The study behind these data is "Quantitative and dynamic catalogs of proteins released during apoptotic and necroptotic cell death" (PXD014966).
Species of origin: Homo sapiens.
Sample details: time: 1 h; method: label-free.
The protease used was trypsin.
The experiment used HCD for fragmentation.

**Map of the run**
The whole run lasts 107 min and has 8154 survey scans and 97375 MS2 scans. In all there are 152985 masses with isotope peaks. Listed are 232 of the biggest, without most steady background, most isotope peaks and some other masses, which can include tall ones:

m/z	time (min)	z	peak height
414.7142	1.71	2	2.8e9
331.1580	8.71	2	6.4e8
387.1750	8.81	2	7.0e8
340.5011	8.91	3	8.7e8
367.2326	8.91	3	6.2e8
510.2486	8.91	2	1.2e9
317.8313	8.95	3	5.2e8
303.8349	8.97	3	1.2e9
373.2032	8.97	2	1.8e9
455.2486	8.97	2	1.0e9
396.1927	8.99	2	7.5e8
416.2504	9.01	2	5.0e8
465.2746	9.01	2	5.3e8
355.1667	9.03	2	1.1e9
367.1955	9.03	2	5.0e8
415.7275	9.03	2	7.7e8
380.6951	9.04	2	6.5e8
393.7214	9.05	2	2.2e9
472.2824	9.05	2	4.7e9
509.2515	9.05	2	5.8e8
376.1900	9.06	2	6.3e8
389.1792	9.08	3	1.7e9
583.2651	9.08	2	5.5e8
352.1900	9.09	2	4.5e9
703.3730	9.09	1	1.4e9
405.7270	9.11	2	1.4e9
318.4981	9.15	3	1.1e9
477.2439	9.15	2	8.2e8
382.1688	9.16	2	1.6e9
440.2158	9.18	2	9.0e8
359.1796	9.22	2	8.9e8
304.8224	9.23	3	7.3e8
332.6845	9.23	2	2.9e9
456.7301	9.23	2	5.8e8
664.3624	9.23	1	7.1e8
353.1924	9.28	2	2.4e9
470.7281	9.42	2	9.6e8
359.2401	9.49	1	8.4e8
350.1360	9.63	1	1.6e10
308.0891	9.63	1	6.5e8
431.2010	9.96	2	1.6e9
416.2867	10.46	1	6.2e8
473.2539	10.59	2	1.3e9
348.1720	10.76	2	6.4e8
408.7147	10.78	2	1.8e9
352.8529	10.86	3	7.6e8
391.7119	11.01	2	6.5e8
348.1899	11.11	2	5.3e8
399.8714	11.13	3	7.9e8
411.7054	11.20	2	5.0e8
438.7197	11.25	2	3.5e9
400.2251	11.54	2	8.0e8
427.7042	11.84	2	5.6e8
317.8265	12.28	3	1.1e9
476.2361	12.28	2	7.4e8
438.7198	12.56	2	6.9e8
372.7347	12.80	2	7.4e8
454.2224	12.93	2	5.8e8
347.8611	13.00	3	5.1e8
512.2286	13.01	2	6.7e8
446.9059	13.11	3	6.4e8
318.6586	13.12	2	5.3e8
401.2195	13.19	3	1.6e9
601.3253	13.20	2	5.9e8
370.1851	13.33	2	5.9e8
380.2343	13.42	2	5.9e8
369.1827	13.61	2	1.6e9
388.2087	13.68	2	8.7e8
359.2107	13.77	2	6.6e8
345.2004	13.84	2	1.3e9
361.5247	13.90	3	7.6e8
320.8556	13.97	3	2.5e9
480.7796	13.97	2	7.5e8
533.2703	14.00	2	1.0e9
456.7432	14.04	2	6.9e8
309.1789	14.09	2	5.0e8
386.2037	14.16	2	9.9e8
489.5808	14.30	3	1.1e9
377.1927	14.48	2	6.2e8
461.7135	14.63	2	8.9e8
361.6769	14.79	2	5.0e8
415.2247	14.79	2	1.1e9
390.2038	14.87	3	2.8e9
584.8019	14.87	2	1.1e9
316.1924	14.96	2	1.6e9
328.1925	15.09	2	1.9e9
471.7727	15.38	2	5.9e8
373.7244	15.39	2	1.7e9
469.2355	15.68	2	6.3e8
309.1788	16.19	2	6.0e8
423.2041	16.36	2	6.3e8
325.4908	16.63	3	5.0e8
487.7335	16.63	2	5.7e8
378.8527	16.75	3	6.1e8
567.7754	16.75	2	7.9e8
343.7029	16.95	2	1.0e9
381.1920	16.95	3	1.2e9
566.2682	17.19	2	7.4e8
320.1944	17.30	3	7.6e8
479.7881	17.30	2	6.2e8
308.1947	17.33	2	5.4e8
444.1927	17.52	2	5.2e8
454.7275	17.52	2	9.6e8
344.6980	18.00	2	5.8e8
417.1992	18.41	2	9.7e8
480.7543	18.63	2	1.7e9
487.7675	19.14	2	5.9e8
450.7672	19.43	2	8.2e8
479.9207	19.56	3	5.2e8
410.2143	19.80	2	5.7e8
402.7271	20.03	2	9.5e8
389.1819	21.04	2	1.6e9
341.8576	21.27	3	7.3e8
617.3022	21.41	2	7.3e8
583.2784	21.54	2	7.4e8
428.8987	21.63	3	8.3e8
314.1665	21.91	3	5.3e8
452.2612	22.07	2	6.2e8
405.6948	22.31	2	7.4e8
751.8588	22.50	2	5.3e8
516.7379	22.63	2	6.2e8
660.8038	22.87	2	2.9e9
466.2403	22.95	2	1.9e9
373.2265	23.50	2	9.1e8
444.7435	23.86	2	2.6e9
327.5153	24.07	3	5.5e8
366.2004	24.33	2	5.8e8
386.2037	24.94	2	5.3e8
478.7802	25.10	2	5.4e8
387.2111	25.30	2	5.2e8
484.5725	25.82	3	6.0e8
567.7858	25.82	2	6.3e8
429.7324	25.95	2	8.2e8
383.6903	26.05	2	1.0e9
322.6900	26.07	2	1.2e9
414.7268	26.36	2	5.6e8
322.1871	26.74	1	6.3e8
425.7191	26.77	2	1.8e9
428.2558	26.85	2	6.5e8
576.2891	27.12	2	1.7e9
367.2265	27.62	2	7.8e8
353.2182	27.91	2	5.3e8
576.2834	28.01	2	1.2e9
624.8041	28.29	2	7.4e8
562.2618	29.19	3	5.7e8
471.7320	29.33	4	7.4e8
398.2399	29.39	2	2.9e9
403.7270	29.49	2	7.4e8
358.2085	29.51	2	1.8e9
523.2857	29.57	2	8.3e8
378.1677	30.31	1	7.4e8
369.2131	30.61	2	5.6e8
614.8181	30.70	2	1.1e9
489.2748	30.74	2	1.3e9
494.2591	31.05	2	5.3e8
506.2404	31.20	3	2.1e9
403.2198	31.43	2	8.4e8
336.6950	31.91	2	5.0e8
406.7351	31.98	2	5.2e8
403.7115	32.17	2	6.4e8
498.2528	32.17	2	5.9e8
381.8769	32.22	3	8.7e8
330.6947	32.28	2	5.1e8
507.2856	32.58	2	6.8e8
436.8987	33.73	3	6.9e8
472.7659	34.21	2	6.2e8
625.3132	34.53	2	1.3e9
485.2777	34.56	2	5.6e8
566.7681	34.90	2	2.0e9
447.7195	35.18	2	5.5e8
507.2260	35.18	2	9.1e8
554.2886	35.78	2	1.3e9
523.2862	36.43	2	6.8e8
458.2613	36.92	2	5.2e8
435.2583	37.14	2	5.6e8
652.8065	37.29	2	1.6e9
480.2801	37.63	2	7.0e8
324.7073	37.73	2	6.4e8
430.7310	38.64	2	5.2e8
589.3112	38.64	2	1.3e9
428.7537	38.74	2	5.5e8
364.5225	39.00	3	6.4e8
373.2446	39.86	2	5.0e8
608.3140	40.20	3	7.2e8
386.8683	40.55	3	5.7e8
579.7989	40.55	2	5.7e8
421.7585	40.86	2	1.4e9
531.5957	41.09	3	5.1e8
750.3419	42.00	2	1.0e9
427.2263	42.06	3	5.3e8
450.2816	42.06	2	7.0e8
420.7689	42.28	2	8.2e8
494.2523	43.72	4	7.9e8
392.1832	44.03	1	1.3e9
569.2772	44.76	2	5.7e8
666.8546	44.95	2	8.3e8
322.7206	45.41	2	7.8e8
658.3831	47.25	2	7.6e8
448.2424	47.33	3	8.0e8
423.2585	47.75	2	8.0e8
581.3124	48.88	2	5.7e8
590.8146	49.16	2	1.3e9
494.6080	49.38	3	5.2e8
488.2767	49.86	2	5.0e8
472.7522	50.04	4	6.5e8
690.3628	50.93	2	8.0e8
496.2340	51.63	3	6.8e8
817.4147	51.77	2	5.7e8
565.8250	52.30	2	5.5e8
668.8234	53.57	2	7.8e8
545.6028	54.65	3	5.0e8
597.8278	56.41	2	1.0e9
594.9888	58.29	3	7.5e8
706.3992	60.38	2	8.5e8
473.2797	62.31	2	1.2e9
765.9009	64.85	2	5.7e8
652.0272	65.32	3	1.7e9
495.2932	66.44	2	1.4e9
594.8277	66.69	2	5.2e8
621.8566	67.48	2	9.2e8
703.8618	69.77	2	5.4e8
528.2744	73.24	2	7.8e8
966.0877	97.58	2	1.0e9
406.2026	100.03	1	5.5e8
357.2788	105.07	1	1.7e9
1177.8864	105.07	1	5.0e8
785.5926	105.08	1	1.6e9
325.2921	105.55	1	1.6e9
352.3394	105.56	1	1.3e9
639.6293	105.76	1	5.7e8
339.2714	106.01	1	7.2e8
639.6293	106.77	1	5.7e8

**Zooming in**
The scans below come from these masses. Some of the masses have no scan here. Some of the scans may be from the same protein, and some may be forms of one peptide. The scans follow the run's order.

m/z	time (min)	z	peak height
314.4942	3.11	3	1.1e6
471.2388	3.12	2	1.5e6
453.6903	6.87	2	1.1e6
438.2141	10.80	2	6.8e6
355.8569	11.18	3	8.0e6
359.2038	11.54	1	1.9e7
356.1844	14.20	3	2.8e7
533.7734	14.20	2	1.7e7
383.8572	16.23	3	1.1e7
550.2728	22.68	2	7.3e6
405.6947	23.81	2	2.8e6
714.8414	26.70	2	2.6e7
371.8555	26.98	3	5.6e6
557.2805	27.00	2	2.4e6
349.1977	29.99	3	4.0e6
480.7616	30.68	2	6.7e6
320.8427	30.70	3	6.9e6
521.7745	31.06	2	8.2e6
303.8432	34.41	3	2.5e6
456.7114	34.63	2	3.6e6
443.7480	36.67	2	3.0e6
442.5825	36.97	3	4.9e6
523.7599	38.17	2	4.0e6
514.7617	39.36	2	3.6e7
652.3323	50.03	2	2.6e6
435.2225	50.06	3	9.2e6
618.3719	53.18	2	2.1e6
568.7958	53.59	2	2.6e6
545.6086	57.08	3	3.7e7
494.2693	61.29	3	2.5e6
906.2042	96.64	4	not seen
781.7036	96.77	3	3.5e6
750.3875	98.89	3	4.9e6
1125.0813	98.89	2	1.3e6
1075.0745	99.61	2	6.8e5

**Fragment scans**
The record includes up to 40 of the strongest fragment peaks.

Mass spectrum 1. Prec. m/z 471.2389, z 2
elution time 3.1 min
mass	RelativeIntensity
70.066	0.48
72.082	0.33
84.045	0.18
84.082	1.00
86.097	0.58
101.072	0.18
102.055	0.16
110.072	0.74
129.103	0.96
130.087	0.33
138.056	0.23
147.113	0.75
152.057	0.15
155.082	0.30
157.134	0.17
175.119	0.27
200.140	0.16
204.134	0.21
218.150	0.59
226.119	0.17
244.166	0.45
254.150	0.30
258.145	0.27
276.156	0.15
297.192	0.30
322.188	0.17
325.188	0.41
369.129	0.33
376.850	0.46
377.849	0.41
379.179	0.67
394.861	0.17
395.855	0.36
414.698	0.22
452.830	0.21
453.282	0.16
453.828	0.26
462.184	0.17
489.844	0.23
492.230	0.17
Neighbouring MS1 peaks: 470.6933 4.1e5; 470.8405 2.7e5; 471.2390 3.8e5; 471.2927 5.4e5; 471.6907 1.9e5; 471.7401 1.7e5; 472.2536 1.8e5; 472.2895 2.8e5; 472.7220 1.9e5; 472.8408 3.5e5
Labelled peaks: {"147.113": "y1 +K", "276.156": "y2 +E", "492.230": "y4 +SE", "379.179": "y6²⁺ +HQ", "414.698": "y7²⁺ +A", "322.188": "b3 +LAH", "129.103": "y1-H2O", "130.087": "y1-NH3", "258.145": "y2-H2O", "157.134": "a2", "84.045": "imm(E-H2O)", "84.082": "imm(K-NH3)", "86.097": "imm(L/I)", "101.072": "imm(Q)", "102.055": "imm(E)", "110.072": "imm(H)"}
Proposed peptides:
1. LAHQSEEK, probability 0.99
From: Caspase recruitment domain-containing protein 9 (CARD9, Q9H257)

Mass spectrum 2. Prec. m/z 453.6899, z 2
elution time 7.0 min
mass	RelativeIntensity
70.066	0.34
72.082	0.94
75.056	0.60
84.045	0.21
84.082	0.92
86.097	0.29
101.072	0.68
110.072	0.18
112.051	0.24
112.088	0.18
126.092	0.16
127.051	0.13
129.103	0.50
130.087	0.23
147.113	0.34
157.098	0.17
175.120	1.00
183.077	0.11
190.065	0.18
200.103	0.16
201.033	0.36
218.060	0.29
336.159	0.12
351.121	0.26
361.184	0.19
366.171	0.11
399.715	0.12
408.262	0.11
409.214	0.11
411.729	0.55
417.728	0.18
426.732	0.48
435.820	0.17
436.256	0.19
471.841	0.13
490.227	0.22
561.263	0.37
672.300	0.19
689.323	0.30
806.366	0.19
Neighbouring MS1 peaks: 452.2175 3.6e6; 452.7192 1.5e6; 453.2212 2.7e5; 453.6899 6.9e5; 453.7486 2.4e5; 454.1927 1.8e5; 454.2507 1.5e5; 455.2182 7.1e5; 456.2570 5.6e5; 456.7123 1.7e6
Labelled peaks: {"175.120": "y1 +R", "361.184": "y3 +AD", "490.227": "y4 +E", "561.263": "y5 +A", "689.323": "y6 +Q", "218.060": "b2 +GC(cam)", "672.300": "y6-NH3", "336.159": "y6-H2O²⁺", "190.065": "a2", "84.045": "imm(E-H2O)", "101.072": "imm(Q)", "112.088": "imm(R-NH3)"}
Proposed peptides:
1. GC(cam)QAEADR, probability 0.99
From: RRP12-like protein (RRP12, Q5JTH9)

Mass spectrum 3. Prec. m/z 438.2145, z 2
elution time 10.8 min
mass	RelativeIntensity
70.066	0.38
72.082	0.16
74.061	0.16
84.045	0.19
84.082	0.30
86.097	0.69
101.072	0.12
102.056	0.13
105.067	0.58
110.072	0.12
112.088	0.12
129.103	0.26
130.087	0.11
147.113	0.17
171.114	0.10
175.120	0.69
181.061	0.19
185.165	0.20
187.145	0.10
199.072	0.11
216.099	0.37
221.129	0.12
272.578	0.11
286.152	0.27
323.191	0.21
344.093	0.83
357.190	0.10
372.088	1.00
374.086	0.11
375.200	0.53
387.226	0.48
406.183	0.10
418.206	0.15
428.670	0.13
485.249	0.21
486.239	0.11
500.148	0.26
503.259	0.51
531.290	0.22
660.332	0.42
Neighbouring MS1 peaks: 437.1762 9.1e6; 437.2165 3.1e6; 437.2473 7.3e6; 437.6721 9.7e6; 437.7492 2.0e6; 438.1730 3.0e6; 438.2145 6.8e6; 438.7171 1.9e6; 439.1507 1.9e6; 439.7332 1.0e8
Labelled peaks: {"175.120": "y1 +R", "418.206": "y3 +NE", "531.290": "y4 +L", "660.332": "y5 +E", "216.099": "b2 +SQ", "286.152": "y2-H2O", "199.072": "b2-NH3", "84.045": "imm(E-H2O)", "86.097": "imm(L/I)", "101.072": "imm(Q)", "102.056": "imm(E)", "112.088": "imm(R-NH3)"}
Proposed peptides:
1. SQELNER, probability 0.98
From: Low affinity immunoglobulin epsilon Fc receptor (FCER2, P06734)

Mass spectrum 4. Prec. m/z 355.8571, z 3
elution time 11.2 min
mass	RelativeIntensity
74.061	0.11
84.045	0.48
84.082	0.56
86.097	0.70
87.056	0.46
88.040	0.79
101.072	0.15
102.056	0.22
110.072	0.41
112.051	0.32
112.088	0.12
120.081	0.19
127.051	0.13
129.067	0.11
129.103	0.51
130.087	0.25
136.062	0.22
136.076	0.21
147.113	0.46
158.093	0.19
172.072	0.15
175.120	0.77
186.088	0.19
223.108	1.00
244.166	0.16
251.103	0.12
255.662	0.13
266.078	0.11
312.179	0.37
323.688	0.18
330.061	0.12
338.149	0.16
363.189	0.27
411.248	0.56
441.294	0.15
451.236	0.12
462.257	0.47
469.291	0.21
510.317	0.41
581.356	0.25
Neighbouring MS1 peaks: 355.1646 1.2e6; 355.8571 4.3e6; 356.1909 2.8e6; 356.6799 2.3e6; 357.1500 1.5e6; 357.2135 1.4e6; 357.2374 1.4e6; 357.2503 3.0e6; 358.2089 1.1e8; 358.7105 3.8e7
Labelled peaks: {"175.120": "y1 +R", "312.179": "y2 +H", "411.248": "y3 +V", "510.317": "y4 +V", "255.662": "y4²⁺", "581.356": "y5 +A", "172.072": "b2 +NG", "158.093": "y1-NH3", "87.056": "a1", "84.045": "imm(Q-NH3)", "101.072": "imm(Q)", "110.072": "imm(H)", "112.088": "imm(R-NH3)"}
Proposed peptides:
1. NGQNAAVVHR, probability 0.99
From: Torsin-1A-interacting protein 1 (TOR1AIP1, Q5JTV8)

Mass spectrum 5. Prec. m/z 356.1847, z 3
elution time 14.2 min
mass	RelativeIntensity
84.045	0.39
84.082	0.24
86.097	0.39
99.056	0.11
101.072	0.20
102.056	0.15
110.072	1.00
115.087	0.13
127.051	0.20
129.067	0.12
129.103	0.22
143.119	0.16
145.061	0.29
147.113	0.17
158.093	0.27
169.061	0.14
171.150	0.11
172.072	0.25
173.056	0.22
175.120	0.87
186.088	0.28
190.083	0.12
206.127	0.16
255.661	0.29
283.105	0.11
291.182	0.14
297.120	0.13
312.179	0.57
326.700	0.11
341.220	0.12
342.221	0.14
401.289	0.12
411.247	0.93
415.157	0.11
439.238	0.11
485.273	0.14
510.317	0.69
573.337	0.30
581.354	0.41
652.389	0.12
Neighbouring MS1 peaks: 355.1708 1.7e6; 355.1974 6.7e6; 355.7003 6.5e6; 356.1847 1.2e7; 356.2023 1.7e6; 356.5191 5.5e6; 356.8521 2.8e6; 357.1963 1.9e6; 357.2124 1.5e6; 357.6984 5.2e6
Compared with scan 4, this peptide measures about 0.98 Da heavier. Recurring here: that scan's y1, y2, y3, y4, y4²⁺ and y5. Shifted by that mass: scan 4's b2 to 173.056.
Labelled peaks: {"175.120": "y1 +R", "312.179": "y2 +H", "411.247": "y3 +V", "206.127": "y3²⁺", "510.317": "y4 +V", "255.661": "y4²⁺", "581.354": "y5 +A", "291.182": "y5²⁺", "652.389": "y6 +A", "326.700": "y6²⁺", "173.056": "b2 +N(deam)G", "415.157": "b4 +QN", "158.093": "y1-NH3", "439.238": "y8-NH3²⁺", "283.105": "b3-H2O", "145.061": "a2", "186.088": "int GQ", "341.220": "int AAVV", "84.045": "imm(Q-NH3)", "101.072": "imm(Q)", "110.072": "imm(H)"}
Proposed peptides:
1. N(deam)GQNAAVVHR, probability 0.75
2. NGQN(deam)AAVVHR, probability 0.15
From: Torsin-1A-interacting protein 1 (TOR1AIP1, Q5JTV8)

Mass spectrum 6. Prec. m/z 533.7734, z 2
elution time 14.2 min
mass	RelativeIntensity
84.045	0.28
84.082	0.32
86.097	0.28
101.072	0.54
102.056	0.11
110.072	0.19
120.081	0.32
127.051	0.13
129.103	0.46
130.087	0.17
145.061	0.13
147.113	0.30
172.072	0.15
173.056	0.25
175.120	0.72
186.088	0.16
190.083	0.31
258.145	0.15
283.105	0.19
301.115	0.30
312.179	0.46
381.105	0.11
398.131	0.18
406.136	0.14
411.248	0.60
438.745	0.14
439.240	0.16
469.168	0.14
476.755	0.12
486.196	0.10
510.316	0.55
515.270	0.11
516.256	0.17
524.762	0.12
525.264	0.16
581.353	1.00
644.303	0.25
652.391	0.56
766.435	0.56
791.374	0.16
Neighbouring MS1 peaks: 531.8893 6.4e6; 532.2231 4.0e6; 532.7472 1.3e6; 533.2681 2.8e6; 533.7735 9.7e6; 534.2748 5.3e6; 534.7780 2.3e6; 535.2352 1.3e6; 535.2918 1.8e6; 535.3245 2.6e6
Compared with scan 4, the neutral mass is about 0.98 Da heavier. Recurring here: that scan's y1, y2, y3, y4 and y5. Moved by the same mass: scan 4's b2 to 173.056.
Labelled peaks: {"175.120": "y1 +R", "312.179": "y2 +H", "411.248": "y3 +V", "510.316": "y4 +V", "581.353": "y5 +A", "652.391": "y6 +A", "766.435": "y7 +N", "173.056": "b2 +N(deam)G", "301.115": "b3 +Q", "486.196": "b5 +NA", "439.240": "y8-NH3²⁺", "283.105": "b3-H2O", "398.131": "b4-NH3", "469.168": "b5-NH3", "145.061": "a2", "525.264": "prec-NH3²⁺", "186.088": "int GQ", "84.045": "imm(Q-NH3)", "101.072": "imm(Q)", "110.072": "imm(H)"}
Proposed peptides:
1. N(deam)GQNAAVVHR, probability 0.55
2. NGQ(deam)NAAVVHR, probability 0.40
From: Torsin-1A-interacting protein 1 (TOR1AIP1, Q5JTV8)

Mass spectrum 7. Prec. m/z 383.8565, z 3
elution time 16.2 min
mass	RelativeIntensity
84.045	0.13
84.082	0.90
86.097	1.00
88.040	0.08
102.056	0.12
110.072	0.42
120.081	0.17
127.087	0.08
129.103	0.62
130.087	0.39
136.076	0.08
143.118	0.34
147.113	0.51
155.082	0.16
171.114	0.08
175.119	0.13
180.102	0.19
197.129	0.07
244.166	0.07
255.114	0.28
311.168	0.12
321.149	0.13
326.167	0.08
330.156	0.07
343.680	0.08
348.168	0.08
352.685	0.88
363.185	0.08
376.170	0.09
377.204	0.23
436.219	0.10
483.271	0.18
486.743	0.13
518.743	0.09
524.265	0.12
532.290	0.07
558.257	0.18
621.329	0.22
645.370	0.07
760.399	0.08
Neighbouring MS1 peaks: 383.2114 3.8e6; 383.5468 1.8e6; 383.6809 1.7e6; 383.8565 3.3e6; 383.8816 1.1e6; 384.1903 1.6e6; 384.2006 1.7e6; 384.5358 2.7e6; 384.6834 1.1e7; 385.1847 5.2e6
Labelled peaks: {"147.113": "y1 +K", "532.290": "y4 +DRN", "645.370": "y5 +L", "760.399": "y6 +D", "518.743": "y8²⁺ +M(ox)E", "129.103": "y1-H2O", "130.087": "y1-NH3", "436.219": "y7-H2O²⁺", "486.743": "y8-CH4SO²⁺", "197.129": "b2-CH4SO", "84.045": "imm(E-H2O)", "84.082": "imm(K-NH3)", "86.097": "imm(L/I)", "88.040": "imm(D)", "102.056": "imm(E)"}
Proposed peptides:
1. LM(ox)EDLDRNK, probability 0.99
From: Protein S100-A6 (S100A6, P06703)

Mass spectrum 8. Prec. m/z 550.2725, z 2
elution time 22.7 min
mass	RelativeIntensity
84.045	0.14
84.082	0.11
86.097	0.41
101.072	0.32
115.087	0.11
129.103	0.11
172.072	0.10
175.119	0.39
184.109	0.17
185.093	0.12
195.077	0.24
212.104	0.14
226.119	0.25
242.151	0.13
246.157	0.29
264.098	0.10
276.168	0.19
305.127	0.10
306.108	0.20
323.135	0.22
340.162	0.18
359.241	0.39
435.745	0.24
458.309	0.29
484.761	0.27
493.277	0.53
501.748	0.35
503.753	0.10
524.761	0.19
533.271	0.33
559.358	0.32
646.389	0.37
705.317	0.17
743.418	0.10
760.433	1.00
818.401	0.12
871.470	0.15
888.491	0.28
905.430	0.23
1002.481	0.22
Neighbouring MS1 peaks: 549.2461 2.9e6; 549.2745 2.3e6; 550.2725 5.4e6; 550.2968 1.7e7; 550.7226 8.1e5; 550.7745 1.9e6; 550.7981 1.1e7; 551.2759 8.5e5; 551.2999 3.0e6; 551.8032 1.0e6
Labelled peaks: {"175.119": "y1 +R", "276.168": "y2 +T", "533.271": "y4 +QE", "705.317": "y6 +GD", "818.401": "y7 +L", "905.430": "y8 +S", "1002.481": "y9 +P", "501.748": "y9²⁺", "84.045": "imm(E-H2O)", "86.097": "imm(L/I)", "101.072": "imm(Q)"}
Proposed peptides:
1. PPSLGDQETR, probability 0.99
From: Sperm-associated antigen 7 (SPAG7, O75391)

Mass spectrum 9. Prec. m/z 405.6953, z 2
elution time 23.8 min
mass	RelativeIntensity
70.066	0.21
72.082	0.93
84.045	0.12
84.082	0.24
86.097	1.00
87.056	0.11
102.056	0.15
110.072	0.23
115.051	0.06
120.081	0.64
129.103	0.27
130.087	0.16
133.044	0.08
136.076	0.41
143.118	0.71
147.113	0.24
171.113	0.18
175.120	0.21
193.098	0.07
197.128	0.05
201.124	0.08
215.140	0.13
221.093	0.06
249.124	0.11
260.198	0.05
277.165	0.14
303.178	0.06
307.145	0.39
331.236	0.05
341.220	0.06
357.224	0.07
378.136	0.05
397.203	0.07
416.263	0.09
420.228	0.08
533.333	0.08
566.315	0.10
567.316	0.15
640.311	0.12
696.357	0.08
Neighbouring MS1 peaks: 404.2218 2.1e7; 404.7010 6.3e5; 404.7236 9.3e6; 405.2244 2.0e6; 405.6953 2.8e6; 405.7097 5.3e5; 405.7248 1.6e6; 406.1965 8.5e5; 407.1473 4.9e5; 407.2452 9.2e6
Labelled peaks: {"147.113": "y1 +K", "307.145": "y2 +C(cam)", "171.113": "b2 +VA", "129.103": "y1-H2O", "130.087": "y1-NH3", "143.118": "a2", "72.082": "imm(V)", "84.082": "imm(K-NH3)", "120.081": "imm(F)", "133.044": "imm(C(cam))"}
Proposed peptides:
1. VAFDAC(cam)K, probability 0.60
2. something unlisted, probability 0.40
From: Isoform 2 of Ankyrin repeat and KH domain-containing protein 1 (ANKHD1, Q8IWZ3-2) (or a close relative), if the peptide is right

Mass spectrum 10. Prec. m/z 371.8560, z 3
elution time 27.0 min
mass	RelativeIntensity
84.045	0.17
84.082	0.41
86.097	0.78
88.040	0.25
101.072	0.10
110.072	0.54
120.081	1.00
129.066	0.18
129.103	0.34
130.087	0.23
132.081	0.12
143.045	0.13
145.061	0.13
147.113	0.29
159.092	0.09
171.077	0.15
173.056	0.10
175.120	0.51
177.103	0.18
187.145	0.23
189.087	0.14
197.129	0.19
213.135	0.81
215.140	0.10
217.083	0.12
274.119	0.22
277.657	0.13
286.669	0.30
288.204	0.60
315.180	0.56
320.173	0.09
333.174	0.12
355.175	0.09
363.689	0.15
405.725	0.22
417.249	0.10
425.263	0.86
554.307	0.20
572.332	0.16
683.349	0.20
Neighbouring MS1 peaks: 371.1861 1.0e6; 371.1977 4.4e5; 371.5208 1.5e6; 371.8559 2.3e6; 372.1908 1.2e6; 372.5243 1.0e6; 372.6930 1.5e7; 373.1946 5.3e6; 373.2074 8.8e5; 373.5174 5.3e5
Labelled peaks: {"175.120": "y1 +R", "288.204": "y2 +L", "417.249": "y3 +E", "554.307": "y4 +H", "277.657": "y4²⁺", "683.349": "y5 +E", "217.083": "b2 +TD", "333.174": "y5-H2O²⁺", "189.087": "a2", "84.045": "imm(E-H2O)", "86.097": "imm(L/I)", "88.040": "imm(D)", "110.072": "imm(H)"}
Proposed peptides:
1. TDTLEHELR, probability 0.99
From: Tax1-binding protein 1 (TAX1BP1, Q86VP1)

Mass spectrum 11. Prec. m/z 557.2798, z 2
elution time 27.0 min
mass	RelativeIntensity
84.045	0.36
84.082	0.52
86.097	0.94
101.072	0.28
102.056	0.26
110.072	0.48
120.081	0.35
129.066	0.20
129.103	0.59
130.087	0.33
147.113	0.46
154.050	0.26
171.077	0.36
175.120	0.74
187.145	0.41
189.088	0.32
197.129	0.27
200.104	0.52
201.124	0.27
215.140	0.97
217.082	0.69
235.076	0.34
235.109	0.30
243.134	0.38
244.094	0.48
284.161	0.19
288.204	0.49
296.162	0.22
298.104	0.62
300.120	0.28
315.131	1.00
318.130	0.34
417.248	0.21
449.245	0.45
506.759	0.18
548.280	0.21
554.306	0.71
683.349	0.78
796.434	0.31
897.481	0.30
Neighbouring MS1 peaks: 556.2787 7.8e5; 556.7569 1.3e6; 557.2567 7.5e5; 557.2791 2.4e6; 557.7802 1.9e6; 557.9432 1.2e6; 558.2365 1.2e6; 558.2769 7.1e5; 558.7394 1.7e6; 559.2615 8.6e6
Same neutral mass as scan 10, at another charge and at about the same time. Shared peaks include scan 10's b2, y1, y2, y3, y4 and y5.
Labelled peaks: {"175.120": "y1 +R", "288.204": "y2 +L", "417.248": "y3 +E", "554.306": "y4 +H", "683.349": "y5 +E", "796.434": "y6 +L", "897.481": "y7 +T", "449.245": "y7²⁺", "506.759": "y8²⁺ +D", "217.082": "b2 +TD", "318.130": "b3 +T", "300.120": "b3-H2O", "189.088": "a2", "548.280": "prec-H2O²⁺", "187.145": "int TL-CO", "197.129": "int TL-H2O", "215.140": "int TL", "243.134": "int LE", "84.045": "imm(E-H2O)", "86.097": "imm(L/I)", "102.056": "imm(E)", "110.072": "imm(H)"}
Proposed peptides:
1. TDTLEHELR, probability 0.99
From: Tax1-binding protein 1 (TAX1BP1, Q86VP1)

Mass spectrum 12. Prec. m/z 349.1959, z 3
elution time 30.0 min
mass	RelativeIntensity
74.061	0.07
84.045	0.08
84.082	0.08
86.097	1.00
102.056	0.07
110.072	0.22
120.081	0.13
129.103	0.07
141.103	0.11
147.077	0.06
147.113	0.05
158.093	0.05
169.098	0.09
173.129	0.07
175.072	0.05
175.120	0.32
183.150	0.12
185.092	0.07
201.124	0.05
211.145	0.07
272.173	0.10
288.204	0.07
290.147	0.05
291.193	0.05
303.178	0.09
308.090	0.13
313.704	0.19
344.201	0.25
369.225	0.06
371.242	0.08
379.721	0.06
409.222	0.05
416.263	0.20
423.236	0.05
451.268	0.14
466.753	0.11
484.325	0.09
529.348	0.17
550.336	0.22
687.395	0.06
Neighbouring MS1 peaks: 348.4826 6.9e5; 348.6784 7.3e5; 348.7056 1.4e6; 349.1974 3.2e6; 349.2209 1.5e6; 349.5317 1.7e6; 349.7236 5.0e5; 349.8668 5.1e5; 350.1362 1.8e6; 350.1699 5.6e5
Labelled peaks: {"175.120": "y1 +R", "288.204": "y2 +L", "451.268": "y3 +Y", "550.336": "y4 +V", "687.395": "y5 +H", "344.201": "y5²⁺", "379.721": "y6²⁺ +A", "423.236": "y7²⁺ +S", "466.753": "y8²⁺ +S", "201.124": "b2 +LS", "158.093": "y1-NH3", "173.129": "a2", "147.077": "int SS-CO", "175.072": "int SS", "86.097": "imm(L/I)", "110.072": "imm(H)"}
Proposed peptides:
1. LSSAHVYLR, probability 0.90
From: Coiled-coil domain-containing protein 25 (CCDC25, Q86WR0)

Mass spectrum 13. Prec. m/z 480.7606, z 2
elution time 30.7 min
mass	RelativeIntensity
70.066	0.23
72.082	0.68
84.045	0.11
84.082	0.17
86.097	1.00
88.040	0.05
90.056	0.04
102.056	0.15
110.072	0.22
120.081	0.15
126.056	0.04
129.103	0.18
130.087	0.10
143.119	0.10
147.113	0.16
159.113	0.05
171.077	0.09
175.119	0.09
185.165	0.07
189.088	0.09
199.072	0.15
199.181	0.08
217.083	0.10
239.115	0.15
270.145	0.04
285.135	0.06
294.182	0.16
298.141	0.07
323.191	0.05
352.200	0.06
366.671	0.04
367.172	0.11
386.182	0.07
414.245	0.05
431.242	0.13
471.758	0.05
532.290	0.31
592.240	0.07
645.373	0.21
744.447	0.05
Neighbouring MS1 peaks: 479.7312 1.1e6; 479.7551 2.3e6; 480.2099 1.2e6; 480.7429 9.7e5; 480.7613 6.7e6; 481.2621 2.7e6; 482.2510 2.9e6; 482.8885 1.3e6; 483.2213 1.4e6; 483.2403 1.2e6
Labelled peaks: {"147.113": "y1 +K", "294.182": "y2 +F", "431.242": "y3 +H", "532.290": "y4 +T", "645.373": "y5 +I", "323.191": "y5²⁺", "744.447": "y6 +V", "217.083": "b2 +ES", "129.103": "y1-H2O", "130.087": "y1-NH3", "199.072": "b2-H2O", "298.141": "b3-H2O", "102.056": "a1", "189.088": "a2", "471.758": "prec-H2O²⁺", "239.115": "int TH", "285.135": "int HF", "352.200": "int ITH", "386.182": "int THF", "72.082": "imm(V)", "84.045": "imm(E-H2O)", "84.082": "imm(K-NH3)", "86.097": "imm(L/I)", "110.072": "imm(H)", "120.081": "imm(F)"}
Proposed peptides:
1. ESVITHFK, probability 0.99
From: Tax1-binding protein 1 (TAX1BP1, Q86VP1)

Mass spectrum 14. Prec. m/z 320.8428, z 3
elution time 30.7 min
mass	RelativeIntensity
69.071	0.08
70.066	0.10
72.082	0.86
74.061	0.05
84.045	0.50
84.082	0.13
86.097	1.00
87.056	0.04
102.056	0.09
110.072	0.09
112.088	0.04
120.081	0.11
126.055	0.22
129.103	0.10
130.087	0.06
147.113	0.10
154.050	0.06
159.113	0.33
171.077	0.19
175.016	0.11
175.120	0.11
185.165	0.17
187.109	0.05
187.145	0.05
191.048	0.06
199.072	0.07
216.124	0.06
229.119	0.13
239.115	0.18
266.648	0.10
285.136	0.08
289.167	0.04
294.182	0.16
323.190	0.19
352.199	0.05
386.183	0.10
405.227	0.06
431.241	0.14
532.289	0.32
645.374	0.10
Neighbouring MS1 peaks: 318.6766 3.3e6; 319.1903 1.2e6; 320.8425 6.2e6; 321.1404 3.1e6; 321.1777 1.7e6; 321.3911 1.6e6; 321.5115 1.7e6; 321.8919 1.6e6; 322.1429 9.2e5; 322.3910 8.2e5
Same neutral mass as scan 13, in a different charge state and at about the same time. The peaks in common include scan 13's y1, y2, y3, y4, y5 and y5²⁺.
Labelled peaks: {"147.113": "y1 +K", "74.061": "y1²⁺", "294.182": "y2 +F", "431.241": "y3 +H", "216.124": "y3²⁺", "532.289": "y4 +T", "266.648": "y4²⁺", "645.374": "y5 +I", "323.190": "y5²⁺", "129.103": "y1-H2O", "130.087": "y1-NH3", "199.072": "b2-H2O", "102.056": "a1", "159.113": "int SV-CO", "187.109": "int SV", "239.115": "int TH", "285.136": "int HF", "352.199": "int ITH", "386.183": "int THF", "72.082": "imm(V)", "84.045": "imm(E-H2O)", "84.082": "imm(K-NH3)", "86.097": "imm(L/I)", "110.072": "imm(H)", "120.081": "imm(F)"}
Proposed peptides:
1. ESVITHFK, probability 0.99
From: Tax1-binding protein 1 (TAX1BP1, Q86VP1)

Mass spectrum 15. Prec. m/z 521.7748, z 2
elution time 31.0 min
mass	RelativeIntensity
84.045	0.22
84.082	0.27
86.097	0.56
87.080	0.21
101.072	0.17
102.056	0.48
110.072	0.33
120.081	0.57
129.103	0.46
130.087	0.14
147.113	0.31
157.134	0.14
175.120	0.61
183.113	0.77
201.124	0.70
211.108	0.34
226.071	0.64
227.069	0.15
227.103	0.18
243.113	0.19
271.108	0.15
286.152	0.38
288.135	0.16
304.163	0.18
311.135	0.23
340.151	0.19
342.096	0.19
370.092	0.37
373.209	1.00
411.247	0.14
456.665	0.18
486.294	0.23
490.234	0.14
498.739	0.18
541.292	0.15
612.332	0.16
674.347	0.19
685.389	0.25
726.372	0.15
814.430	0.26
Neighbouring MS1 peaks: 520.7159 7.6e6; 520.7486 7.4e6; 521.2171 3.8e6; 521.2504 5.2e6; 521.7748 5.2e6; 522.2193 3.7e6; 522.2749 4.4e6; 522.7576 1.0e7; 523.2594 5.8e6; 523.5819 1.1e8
Labelled peaks: {"147.113": "y1 +K", "373.209": "y3 +PE", "486.294": "y4 +L", "685.389": "y6 +AQ", "814.430": "y7 +E", "129.103": "y1-H2O", "130.087": "y1-NH3", "211.108": "b2-H2O", "340.151": "b3-H2O", "102.056": "a1", "201.124": "a2", "84.045": "imm(E-H2O)", "84.082": "imm(K-NH3)", "86.097": "imm(L/I)", "101.072": "imm(Q)"}
Proposed peptides:
1. EVEAQLPEK, probability 0.99
From: SWI/SNF-related matrix-associated actin-dependent regulator of chromatin subfamily A member 4 (SMARCA4, P51532)

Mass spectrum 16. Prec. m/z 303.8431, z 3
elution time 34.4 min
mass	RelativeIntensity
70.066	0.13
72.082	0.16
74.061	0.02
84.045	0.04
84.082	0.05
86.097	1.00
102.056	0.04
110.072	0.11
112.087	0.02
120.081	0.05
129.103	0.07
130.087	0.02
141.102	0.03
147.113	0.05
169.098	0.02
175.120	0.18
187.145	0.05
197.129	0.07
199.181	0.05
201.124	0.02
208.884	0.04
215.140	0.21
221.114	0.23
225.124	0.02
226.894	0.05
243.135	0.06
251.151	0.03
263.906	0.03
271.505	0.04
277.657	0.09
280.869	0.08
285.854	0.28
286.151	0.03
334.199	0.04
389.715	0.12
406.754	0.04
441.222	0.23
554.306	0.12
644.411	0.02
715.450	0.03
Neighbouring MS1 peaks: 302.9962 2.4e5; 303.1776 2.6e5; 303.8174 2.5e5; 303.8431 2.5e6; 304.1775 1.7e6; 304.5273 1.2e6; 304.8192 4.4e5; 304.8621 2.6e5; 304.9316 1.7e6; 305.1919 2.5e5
Labelled peaks: {"175.120": "y1 +R", "441.222": "y3 +HE", "221.114": "y3²⁺", "554.306": "y4 +I", "277.657": "y4²⁺", "334.199": "y5²⁺ +L", "243.135": "b2 +EL", "286.151": "y2-H2O", "225.124": "b2-H2O", "102.056": "a1", "215.140": "a2", "251.151": "int IH", "84.045": "imm(E-H2O)", "86.097": "imm(L/I)", "110.072": "imm(H)", "112.087": "imm(R-NH3)"}
Proposed peptides:
1. ELLIHER, probability 0.35
2. LELLHER, probability 0.35
3. something unlisted, probability 0.30
From: Ubiquitin thioesterase otulin (OTULIN, Q96BN8), if the peptide is right

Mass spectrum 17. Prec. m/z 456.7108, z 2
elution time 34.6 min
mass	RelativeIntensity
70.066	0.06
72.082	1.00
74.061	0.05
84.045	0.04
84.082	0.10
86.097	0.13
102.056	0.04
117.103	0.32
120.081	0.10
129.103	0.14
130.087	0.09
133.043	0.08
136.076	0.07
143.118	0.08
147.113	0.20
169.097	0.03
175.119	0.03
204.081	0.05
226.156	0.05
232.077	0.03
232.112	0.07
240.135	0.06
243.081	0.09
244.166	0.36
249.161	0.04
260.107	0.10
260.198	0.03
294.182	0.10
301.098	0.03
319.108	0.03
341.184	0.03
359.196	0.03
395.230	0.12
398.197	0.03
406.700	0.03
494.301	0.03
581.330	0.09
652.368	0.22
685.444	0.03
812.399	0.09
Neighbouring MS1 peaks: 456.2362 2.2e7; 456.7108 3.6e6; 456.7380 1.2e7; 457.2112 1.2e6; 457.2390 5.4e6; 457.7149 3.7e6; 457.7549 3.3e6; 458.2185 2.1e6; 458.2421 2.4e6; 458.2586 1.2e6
Labelled peaks: {"147.113": "y1 +K", "260.198": "y2 +L", "129.103": "y1-H2O", "130.087": "y1-NH3", "102.056": "a1", "74.061": "imm(T)", "84.045": "imm(E-H2O)", "84.082": "imm(K-NH3)", "86.097": "imm(L/I)", "120.081": "imm(F)", "133.043": "imm(C(cam))"}
Proposed peptides:
1. EDTC(cam)FLK, probability 0.85
2. something unlisted, probability 0.15
From: Tax1-binding protein 1 (TAX1BP1, Q86VP1)

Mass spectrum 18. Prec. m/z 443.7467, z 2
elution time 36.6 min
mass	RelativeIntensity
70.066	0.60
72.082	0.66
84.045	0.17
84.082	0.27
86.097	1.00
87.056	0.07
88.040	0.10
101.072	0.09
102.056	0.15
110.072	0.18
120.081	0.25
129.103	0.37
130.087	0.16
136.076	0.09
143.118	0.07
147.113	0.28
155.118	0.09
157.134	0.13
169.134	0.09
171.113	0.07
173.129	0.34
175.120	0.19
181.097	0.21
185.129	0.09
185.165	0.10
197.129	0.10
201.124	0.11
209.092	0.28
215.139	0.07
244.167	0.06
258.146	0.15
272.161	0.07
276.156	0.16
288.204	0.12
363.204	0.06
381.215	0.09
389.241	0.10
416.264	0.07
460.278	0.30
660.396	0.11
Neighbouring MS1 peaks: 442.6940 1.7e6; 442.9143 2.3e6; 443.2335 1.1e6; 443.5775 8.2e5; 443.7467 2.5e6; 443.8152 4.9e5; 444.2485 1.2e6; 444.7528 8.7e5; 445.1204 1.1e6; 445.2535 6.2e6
Labelled peaks: {"147.113": "y1 +K", "276.156": "y2 +E", "389.241": "y3 +L", "460.278": "y4 +A", "660.396": "y6 +SI", "129.103": "y1-H2O", "130.087": "y1-NH3", "258.146": "y2-H2O", "209.092": "b2-H2O", "102.056": "a1", "157.134": "int IA-CO", "173.129": "int SI-CO", "185.129": "int IA", "201.124": "int SI", "272.161": "int SIA", "70.066": "imm(P)", "84.045": "imm(E-H2O)", "84.082": "imm(K-NH3)", "86.097": "imm(L/I)"}
Proposed peptides:
1. EPSIALEK, probability 0.99
From: TBC1 domain family member 13 (TBC1D13, Q9NVG8)

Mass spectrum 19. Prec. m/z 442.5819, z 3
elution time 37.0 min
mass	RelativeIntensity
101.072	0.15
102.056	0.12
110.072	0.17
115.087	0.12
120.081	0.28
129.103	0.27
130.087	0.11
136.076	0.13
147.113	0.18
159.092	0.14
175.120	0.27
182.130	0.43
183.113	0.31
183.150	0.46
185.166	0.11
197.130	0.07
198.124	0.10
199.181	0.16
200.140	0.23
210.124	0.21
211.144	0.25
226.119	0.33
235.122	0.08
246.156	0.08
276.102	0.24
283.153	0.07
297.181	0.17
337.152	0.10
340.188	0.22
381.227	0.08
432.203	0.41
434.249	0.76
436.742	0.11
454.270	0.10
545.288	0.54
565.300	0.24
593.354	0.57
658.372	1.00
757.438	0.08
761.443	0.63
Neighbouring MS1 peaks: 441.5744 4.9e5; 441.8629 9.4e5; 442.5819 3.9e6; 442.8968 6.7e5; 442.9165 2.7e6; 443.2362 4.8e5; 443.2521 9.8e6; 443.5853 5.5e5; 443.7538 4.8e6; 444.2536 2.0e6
Labelled peaks: {"175.120": "y1 +R", "246.156": "y2 +A", "593.354": "y5 +PHL", "297.181": "y5²⁺", "761.443": "y7 +PA", "381.227": "y7²⁺", "211.144": "b2 +PL", "340.188": "b3 +E", "565.300": "b5 +PQ", "436.742": "y8-NH3²⁺", "183.150": "a2", "101.072": "imm(Q)", "102.056": "imm(E)", "110.072": "imm(H)"}
Proposed peptides:
1. PLEPQPAPHLAR, probability 0.99
From: 116 kDa U5 small nuclear ribonucleoprotein component (EFTUD2, Q15029)

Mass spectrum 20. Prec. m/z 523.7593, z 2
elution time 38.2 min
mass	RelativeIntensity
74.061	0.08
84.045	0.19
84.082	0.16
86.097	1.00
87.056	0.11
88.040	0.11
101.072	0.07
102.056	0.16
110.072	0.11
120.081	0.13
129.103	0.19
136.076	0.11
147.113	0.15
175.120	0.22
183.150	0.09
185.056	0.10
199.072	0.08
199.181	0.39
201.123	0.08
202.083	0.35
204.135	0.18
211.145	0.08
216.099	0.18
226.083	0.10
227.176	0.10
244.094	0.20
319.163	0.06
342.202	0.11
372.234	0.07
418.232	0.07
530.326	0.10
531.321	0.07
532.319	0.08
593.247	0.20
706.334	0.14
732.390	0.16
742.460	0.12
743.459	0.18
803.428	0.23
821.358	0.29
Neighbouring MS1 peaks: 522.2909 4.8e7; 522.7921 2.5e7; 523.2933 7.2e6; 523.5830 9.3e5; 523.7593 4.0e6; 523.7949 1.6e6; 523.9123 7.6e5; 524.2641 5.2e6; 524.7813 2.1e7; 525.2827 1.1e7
Labelled peaks: {"175.120": "y1 +R", "530.326": "y4 +LLE", "732.390": "y6 +SD", "803.428": "y7 +A", "244.094": "b2 +NE", "226.083": "b2-H2O", "87.056": "a1", "216.099": "a2", "342.202": "int DLL", "84.045": "imm(E-H2O)", "86.097": "imm(L/I)", "88.040": "imm(D)", "102.056": "imm(E)"}
Proposed peptides:
1. NEASDLLER, probability 0.99
From: Low affinity immunoglobulin epsilon Fc receptor (FCER2, P06734)

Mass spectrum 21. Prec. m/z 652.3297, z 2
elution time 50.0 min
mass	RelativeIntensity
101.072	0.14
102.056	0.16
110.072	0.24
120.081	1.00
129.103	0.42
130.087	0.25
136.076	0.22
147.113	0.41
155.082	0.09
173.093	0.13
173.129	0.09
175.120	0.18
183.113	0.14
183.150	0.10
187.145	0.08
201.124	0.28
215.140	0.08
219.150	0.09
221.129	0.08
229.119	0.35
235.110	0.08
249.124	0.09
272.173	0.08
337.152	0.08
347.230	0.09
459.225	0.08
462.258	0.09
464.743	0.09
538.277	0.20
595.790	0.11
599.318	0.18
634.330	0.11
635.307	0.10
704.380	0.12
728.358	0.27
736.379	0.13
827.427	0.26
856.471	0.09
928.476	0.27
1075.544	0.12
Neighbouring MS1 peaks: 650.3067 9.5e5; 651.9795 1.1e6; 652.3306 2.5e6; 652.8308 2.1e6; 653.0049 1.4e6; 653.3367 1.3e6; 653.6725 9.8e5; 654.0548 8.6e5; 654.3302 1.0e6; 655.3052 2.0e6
Labelled peaks: {"147.113": "y1 +K", "347.230": "y3 +SL", "462.258": "y4 +D", "599.318": "y5 +H", "728.358": "y6 +E", "827.427": "y7 +V", "928.476": "y8 +T", "464.743": "y8²⁺", "1075.544": "y9 +F", "538.277": "y9²⁺", "595.790": "y10²⁺ +D", "229.119": "b2 +LD", "129.103": "y1-H2O", "130.087": "y1-NH3", "459.225": "b4-H2O", "201.124": "a2", "221.129": "int FT-CO", "249.124": "int FT", "102.056": "imm(E)", "110.072": "imm(H)", "120.081": "imm(F)"}
Proposed peptides:
1. LDFTVEHDSLK, probability 0.99
From: BOS complex subunit NOMO1 (NOMO1, Q15155) (or a close relative)

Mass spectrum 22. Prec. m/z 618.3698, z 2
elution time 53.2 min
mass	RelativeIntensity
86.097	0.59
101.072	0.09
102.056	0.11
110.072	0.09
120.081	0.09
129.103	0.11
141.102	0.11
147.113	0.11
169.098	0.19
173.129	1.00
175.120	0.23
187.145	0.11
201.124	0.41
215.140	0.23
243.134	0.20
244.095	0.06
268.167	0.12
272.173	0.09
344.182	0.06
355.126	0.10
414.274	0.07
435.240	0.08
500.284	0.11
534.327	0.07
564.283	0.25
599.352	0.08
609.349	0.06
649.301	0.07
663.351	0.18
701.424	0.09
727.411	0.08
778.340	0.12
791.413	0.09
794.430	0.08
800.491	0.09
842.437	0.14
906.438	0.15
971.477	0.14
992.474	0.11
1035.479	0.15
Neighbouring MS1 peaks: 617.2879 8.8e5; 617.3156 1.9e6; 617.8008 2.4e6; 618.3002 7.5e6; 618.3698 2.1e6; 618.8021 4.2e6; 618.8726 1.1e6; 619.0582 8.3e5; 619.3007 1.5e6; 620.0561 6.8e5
Labelled peaks: {"147.113": "y1 +K", "414.274": "y4 +PAV", "701.424": "y7 +SVT", "800.491": "y8 +V", "534.327": "y11²⁺ +PAV", "169.098": "b2 +PA", "129.103": "y1-H2O", "141.102": "a2"}
Proposed peptides:
1. PAPAVVSVTPAVK, probability 0.80
2. something unlisted, probability 0.20
From: Integrator complex subunit 12 (INTS12, Q96CB8), if the peptide is right

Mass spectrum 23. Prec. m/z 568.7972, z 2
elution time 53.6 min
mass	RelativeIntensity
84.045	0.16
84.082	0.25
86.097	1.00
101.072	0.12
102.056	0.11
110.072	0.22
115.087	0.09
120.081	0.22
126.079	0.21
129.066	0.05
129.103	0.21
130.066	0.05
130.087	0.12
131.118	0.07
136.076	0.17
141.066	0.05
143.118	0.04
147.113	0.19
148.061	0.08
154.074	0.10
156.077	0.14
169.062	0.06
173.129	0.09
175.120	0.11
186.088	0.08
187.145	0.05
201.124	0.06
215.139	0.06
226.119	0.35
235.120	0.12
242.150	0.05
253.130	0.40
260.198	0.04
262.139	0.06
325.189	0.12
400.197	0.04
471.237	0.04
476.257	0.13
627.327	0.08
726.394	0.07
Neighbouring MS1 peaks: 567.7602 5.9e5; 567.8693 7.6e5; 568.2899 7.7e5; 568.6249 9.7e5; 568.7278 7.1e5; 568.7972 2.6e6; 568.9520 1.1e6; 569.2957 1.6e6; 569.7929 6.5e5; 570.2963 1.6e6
Labelled peaks: -
Proposed peptides: unidentified

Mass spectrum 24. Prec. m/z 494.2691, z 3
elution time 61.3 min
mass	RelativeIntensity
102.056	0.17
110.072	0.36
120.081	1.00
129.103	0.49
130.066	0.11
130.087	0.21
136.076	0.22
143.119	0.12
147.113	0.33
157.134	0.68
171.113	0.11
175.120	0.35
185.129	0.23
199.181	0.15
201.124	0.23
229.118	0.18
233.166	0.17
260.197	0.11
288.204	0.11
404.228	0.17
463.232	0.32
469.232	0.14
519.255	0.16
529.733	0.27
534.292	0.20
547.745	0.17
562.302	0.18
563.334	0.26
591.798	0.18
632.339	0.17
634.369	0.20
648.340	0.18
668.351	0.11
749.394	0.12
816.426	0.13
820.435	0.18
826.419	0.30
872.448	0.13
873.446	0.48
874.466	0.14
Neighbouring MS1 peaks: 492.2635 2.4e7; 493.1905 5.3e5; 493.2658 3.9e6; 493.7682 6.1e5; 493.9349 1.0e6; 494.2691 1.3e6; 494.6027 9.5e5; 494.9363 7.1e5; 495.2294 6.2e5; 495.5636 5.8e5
Labelled peaks: {"175.120": "y1 +R", "288.204": "y2 +L", "563.334": "y5 +GAF", "634.369": "y6 +A", "749.394": "y7 +D", "820.435": "y8 +A", "463.232": "b4", "562.302": "b5 +V", "102.056": "imm(E)", "110.072": "imm(H)", "120.081": "imm(F)"}
Proposed peptides:
1. PVEHVVADAGAFLR, probability 0.99
From: RNA-binding protein NOB1 (NOB1, Q9ULX3)

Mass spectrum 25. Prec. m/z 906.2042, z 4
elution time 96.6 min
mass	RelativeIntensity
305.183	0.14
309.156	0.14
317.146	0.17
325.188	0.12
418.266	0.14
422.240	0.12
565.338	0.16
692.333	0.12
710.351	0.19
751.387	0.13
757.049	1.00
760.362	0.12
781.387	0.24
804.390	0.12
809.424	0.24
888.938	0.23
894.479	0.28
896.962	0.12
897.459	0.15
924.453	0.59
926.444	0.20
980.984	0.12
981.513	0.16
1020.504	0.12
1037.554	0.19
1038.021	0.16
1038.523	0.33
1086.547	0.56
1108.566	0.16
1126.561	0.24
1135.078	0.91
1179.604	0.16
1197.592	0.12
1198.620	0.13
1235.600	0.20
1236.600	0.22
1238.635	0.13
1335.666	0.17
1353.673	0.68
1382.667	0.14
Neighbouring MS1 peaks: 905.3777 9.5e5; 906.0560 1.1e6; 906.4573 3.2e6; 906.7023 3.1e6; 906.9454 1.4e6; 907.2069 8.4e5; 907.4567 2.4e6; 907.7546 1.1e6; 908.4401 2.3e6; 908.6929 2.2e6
Labelled peaks: {"305.183": "y3 +GTK", "418.266": "y4 +L", "565.338": "y5 +F", "1235.600": "y10", "1382.667": "y11 +F", "760.362": "y12²⁺ +H", "888.938": "y15²⁺ +GLS", "924.453": "y16²⁺ +A", "980.984": "y17²⁺ +I", "1038.021": "y18²⁺ +N", "1086.547": "y19²⁺ +P", "1135.078": "y20²⁺ +P", "757.049": "y20³⁺", "317.146": "b4", "781.387": "b8", "894.479": "b9 +I", "1038.523": "b11 +GS", "1238.635": "b13 +LS", "1353.673": "b14 +D", "1126.561": "y20-NH3²⁺", "1020.504": "b11-H2O", "1335.666": "b14-H2O", "309.156": "int PPN", "325.188": "int PNI", "422.240": "int PPNI", "1236.600": "y10 iso1"}
Proposed peptides:
1. SSAALDVHIGSLSDPPNIAGLSHFC(cam)EHMLFLGTK, probability 0.99
From: Insulin-degrading enzyme (IDE, P14735)

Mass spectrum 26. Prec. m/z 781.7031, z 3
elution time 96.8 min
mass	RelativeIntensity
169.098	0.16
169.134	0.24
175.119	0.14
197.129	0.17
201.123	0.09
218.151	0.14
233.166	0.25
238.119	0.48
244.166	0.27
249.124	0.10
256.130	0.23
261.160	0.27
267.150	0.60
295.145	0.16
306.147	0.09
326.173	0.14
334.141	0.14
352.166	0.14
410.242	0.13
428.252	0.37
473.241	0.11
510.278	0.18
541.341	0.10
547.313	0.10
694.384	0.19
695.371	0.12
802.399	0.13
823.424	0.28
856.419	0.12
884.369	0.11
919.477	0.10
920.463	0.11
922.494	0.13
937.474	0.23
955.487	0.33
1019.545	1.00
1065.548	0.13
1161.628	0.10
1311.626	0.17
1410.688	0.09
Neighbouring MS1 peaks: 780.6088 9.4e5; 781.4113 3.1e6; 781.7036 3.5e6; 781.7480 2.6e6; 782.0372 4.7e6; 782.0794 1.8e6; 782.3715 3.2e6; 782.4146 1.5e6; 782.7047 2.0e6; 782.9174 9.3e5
Labelled peaks: {"244.166": "y2 +PK", "428.252": "y4 +PS", "541.341": "y5 +I", "1065.548": "y9", "1311.626": "y11 +DM", "1410.688": "y12 +V", "295.145": "b2 +FF", "352.166": "b3 +G", "410.242": "y4-H2O", "267.150": "a2", "306.147": "int FTG", "334.141": "int FGE"}
Proposed peptides:
1. FFGEFTGFVDMC(cam)VQHIPSPK, probability 0.90
From: 116 kDa U5 small nuclear ribonucleoprotein component (EFTUD2, Q15029)
Likely also present: ASGPGLNTTGVPASLPVEFTIDAK (3+, m/z 781.41): y2 218.151, y5 547.313, y6 694.384, y7 823.424, b10 856.419, y8 922.494, b11 955.487, y9 1019.545

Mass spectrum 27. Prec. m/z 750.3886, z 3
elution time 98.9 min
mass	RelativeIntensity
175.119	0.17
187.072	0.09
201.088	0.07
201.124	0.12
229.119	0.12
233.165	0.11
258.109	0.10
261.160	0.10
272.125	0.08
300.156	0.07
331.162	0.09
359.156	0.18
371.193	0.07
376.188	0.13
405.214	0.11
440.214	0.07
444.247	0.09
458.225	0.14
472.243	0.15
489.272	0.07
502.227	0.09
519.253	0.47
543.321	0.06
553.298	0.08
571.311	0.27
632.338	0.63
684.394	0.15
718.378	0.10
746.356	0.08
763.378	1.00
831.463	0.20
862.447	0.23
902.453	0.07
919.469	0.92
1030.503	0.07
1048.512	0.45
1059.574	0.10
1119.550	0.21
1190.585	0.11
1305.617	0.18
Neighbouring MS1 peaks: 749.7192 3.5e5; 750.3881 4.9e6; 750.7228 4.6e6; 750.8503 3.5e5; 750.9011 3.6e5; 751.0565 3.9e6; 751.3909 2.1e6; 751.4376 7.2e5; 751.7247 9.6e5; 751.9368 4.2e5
Labelled peaks: {"175.119": "y1 +R", "405.214": "y3 +TE", "519.253": "y4 +N", "632.338": "y5 +L", "763.378": "y6 +M", "862.447": "y7 +V", "919.469": "y8 +G", "1048.512": "y9 +E", "1119.550": "y10 +A", "1190.585": "y11 +A", "1305.617": "y12 +D", "201.124": "b2 +IS", "472.243": "b5 +DGV", "571.311": "b6 +V", "684.394": "b7 +L", "831.463": "b8 +F", "1059.574": "b10 +ID", "502.227": "y4-NH3", "746.356": "y6-NH3", "1030.503": "y9-H2O", "553.298": "b6-H2O", "444.247": "a5", "187.072": "int DA", "201.088": "int AE", "229.119": "int ID", "233.165": "int LF-CO", "258.109": "int DAA", "261.160": "int LF", "272.125": "int DGV", "300.156": "int IDA", "359.156": "int SDGV", "371.193": "int DGVV", "376.188": "int FID", "458.225": "int LNTE", "489.272": "int LFID"}
Proposed peptides:
1. ISDGVVLFIDAAEGVMLNTER, probability 0.99
From: 116 kDa U5 small nuclear ribonucleoprotein component (EFTUD2, Q15029)

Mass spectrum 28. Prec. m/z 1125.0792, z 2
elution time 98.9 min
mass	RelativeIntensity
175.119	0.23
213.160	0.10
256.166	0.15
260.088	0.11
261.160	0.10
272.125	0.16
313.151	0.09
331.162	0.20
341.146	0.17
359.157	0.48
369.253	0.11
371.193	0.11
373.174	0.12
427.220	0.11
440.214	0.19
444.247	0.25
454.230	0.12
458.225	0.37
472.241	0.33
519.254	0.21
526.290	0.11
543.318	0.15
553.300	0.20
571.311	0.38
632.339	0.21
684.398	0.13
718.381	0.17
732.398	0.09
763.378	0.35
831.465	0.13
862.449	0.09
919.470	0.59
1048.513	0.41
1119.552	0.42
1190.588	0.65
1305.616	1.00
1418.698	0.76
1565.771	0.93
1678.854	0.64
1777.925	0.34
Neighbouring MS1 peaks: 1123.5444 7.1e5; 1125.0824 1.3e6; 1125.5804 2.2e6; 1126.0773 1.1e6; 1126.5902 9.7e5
Same neutral mass as scan 27, at another charge and at about the same time. Recurring here: that scan's y5, y6, y7, y8, y9, y10, y11 and y12.
Labelled peaks: {"175.119": "y1 +R", "519.254": "y4 +NTE", "632.339": "y5 +L", "763.378": "y6 +M", "862.449": "y7 +V", "919.470": "y8 +G", "1048.513": "y9 +E", "1119.552": "y10 +A", "1190.588": "y11 +A", "1305.616": "y12 +D", "1418.698": "y13 +I", "1565.771": "y14 +F", "1678.854": "y15 +L", "1777.925": "y16 +V", "373.174": "b4", "472.241": "b5 +V", "571.311": "b6 +V", "684.398": "b7 +L", "831.465": "b8 +F", "454.230": "b5-H2O", "553.300": "b6-H2O", "444.247": "a5", "543.318": "a6", "213.160": "int VL", "256.166": "int GVV", "260.088": "int SDG", "261.160": "int LF", "272.125": "int DGV", "359.157": "int SDGV", "369.253": "int GVVL", "371.193": "int DGVV", "458.225": "int LNTE"}
Proposed peptides:
1. ISDGVVLFIDAAEGVMLNTER, probability 0.99
From: 116 kDa U5 small nuclear ribonucleoprotein component (EFTUD2, Q15029)

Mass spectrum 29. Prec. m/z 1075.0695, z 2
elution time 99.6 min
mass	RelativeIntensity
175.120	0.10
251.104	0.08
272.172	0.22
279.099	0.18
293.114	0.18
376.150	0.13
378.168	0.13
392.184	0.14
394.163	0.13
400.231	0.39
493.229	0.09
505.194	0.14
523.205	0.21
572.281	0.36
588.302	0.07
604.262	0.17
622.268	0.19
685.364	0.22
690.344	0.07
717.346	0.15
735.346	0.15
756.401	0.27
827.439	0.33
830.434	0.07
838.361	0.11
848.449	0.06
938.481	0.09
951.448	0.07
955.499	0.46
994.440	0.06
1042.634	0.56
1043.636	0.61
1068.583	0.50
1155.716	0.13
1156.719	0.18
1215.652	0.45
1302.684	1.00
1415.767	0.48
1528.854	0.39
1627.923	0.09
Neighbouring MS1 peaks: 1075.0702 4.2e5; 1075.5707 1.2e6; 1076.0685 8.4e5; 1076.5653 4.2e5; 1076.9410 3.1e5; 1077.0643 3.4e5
Labelled peaks: {"1042.634": "y9", "1155.716": "y10 +L", "279.099": "b2 +DY", "378.168": "b3 +V", "251.104": "a2", "1043.636": "y9 iso1", "1156.719": "y10 iso1"}
Proposed peptides:
1. DYVLDC(cam)N(deam)ILPPLLQLFSK, probability 0.40
2. DYVLDC(cam)NILPPLLQLFSK at M+1, probability 0.10
3. something unlisted, probability 0.50
From: Importin subunit alpha-5 (KPNA1, P52294), if the peptide is right

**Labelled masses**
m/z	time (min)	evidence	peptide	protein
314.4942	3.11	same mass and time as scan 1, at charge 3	LAHQSEEK	CARD9
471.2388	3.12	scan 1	LAHQSEEK	CARD9
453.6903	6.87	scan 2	GC(cam)QAEADR	RRP12
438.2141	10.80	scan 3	SQELNER	FCER2
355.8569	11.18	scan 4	NGQNAAVVHR	TOR1AIP1
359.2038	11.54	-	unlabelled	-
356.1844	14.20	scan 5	N(deam)GQNAAVVHR (site uncertain)	TOR1AIP1
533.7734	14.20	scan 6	N(deam)GQNAAVVHR (site uncertain)	TOR1AIP1
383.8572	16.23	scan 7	LM(ox)EDLDRNK	S100A6
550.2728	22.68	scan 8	PPSLGDQETR	SPAG7
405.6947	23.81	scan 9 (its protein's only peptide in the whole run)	VAFDAC(cam)K (uncertain)	ANKHD1 (or a close relative), if the peptide is right (rests on one peptide)
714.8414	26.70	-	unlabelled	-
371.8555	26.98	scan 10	TDTLEHELR	TAX1BP1
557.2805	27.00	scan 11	TDTLEHELR	TAX1BP1
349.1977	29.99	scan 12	LSSAHVYLR	CCDC25
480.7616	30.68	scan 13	ESVITHFK	TAX1BP1
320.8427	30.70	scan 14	ESVITHFK	TAX1BP1
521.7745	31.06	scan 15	EVEAQLPEK	SMARCA4
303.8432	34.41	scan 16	ELLIHER (only a guess)	OTULIN, if the peptide is right
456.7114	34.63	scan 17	EDTC(cam)FLK	TAX1BP1
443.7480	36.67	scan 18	EPSIALEK	TBC1D13
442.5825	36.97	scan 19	PLEPQPAPHLAR	EFTUD2
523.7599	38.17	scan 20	NEASDLLER	FCER2
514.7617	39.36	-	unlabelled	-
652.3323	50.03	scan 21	LDFTVEHDSLK	NOMO1 (or a close relative)
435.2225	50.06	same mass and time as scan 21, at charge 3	LDFTVEHDSLK	NOMO1 (or a close relative)
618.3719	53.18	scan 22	PAPAVVSVTPAVK (uncertain)	INTS12, if the peptide is right
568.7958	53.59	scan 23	unlabelled	-
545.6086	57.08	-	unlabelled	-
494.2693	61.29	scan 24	PVEHVVADAGAFLR	NOB1
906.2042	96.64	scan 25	SSAALDVHIGSLSDPPNIAGLSHFC(cam)EHMLFLGTK	IDE
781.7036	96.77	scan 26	FFGEFTGFVDMC(cam)VQHIPSPK	EFTUD2
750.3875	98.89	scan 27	ISDGVVLFIDAAEGVMLNTER	EFTUD2
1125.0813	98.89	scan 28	ISDGVVLFIDAAEGVMLNTER	EFTUD2
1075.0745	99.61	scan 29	DYVLDC(cam)N(deam)ILPPLLQLFSK (only a guess)	KPNA1, if the peptide is right

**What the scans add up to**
- Scans 3 and 20: 2 peptides of Low affinity immunoglobulin epsilon Fc receptor (FCER2, P06734). These scans cover residues 125-140 of its 321 residues.
- Scans 10, 11, 13, 14 and 17: 3 peptides of Tax1-binding protein 1 (TAX1BP1, Q86VP1). These scans cover residues 312-319, 347-353 and 424-432 of its 789 residues.
- Scans 19, 26, 27 and 28: 3 peptides of 116 kDa U5 small nuclear ribonucleoprotein component (EFTUD2, Q15029). These scans cover residues 221-241, 423-442 and 920-931 of its 972 residues.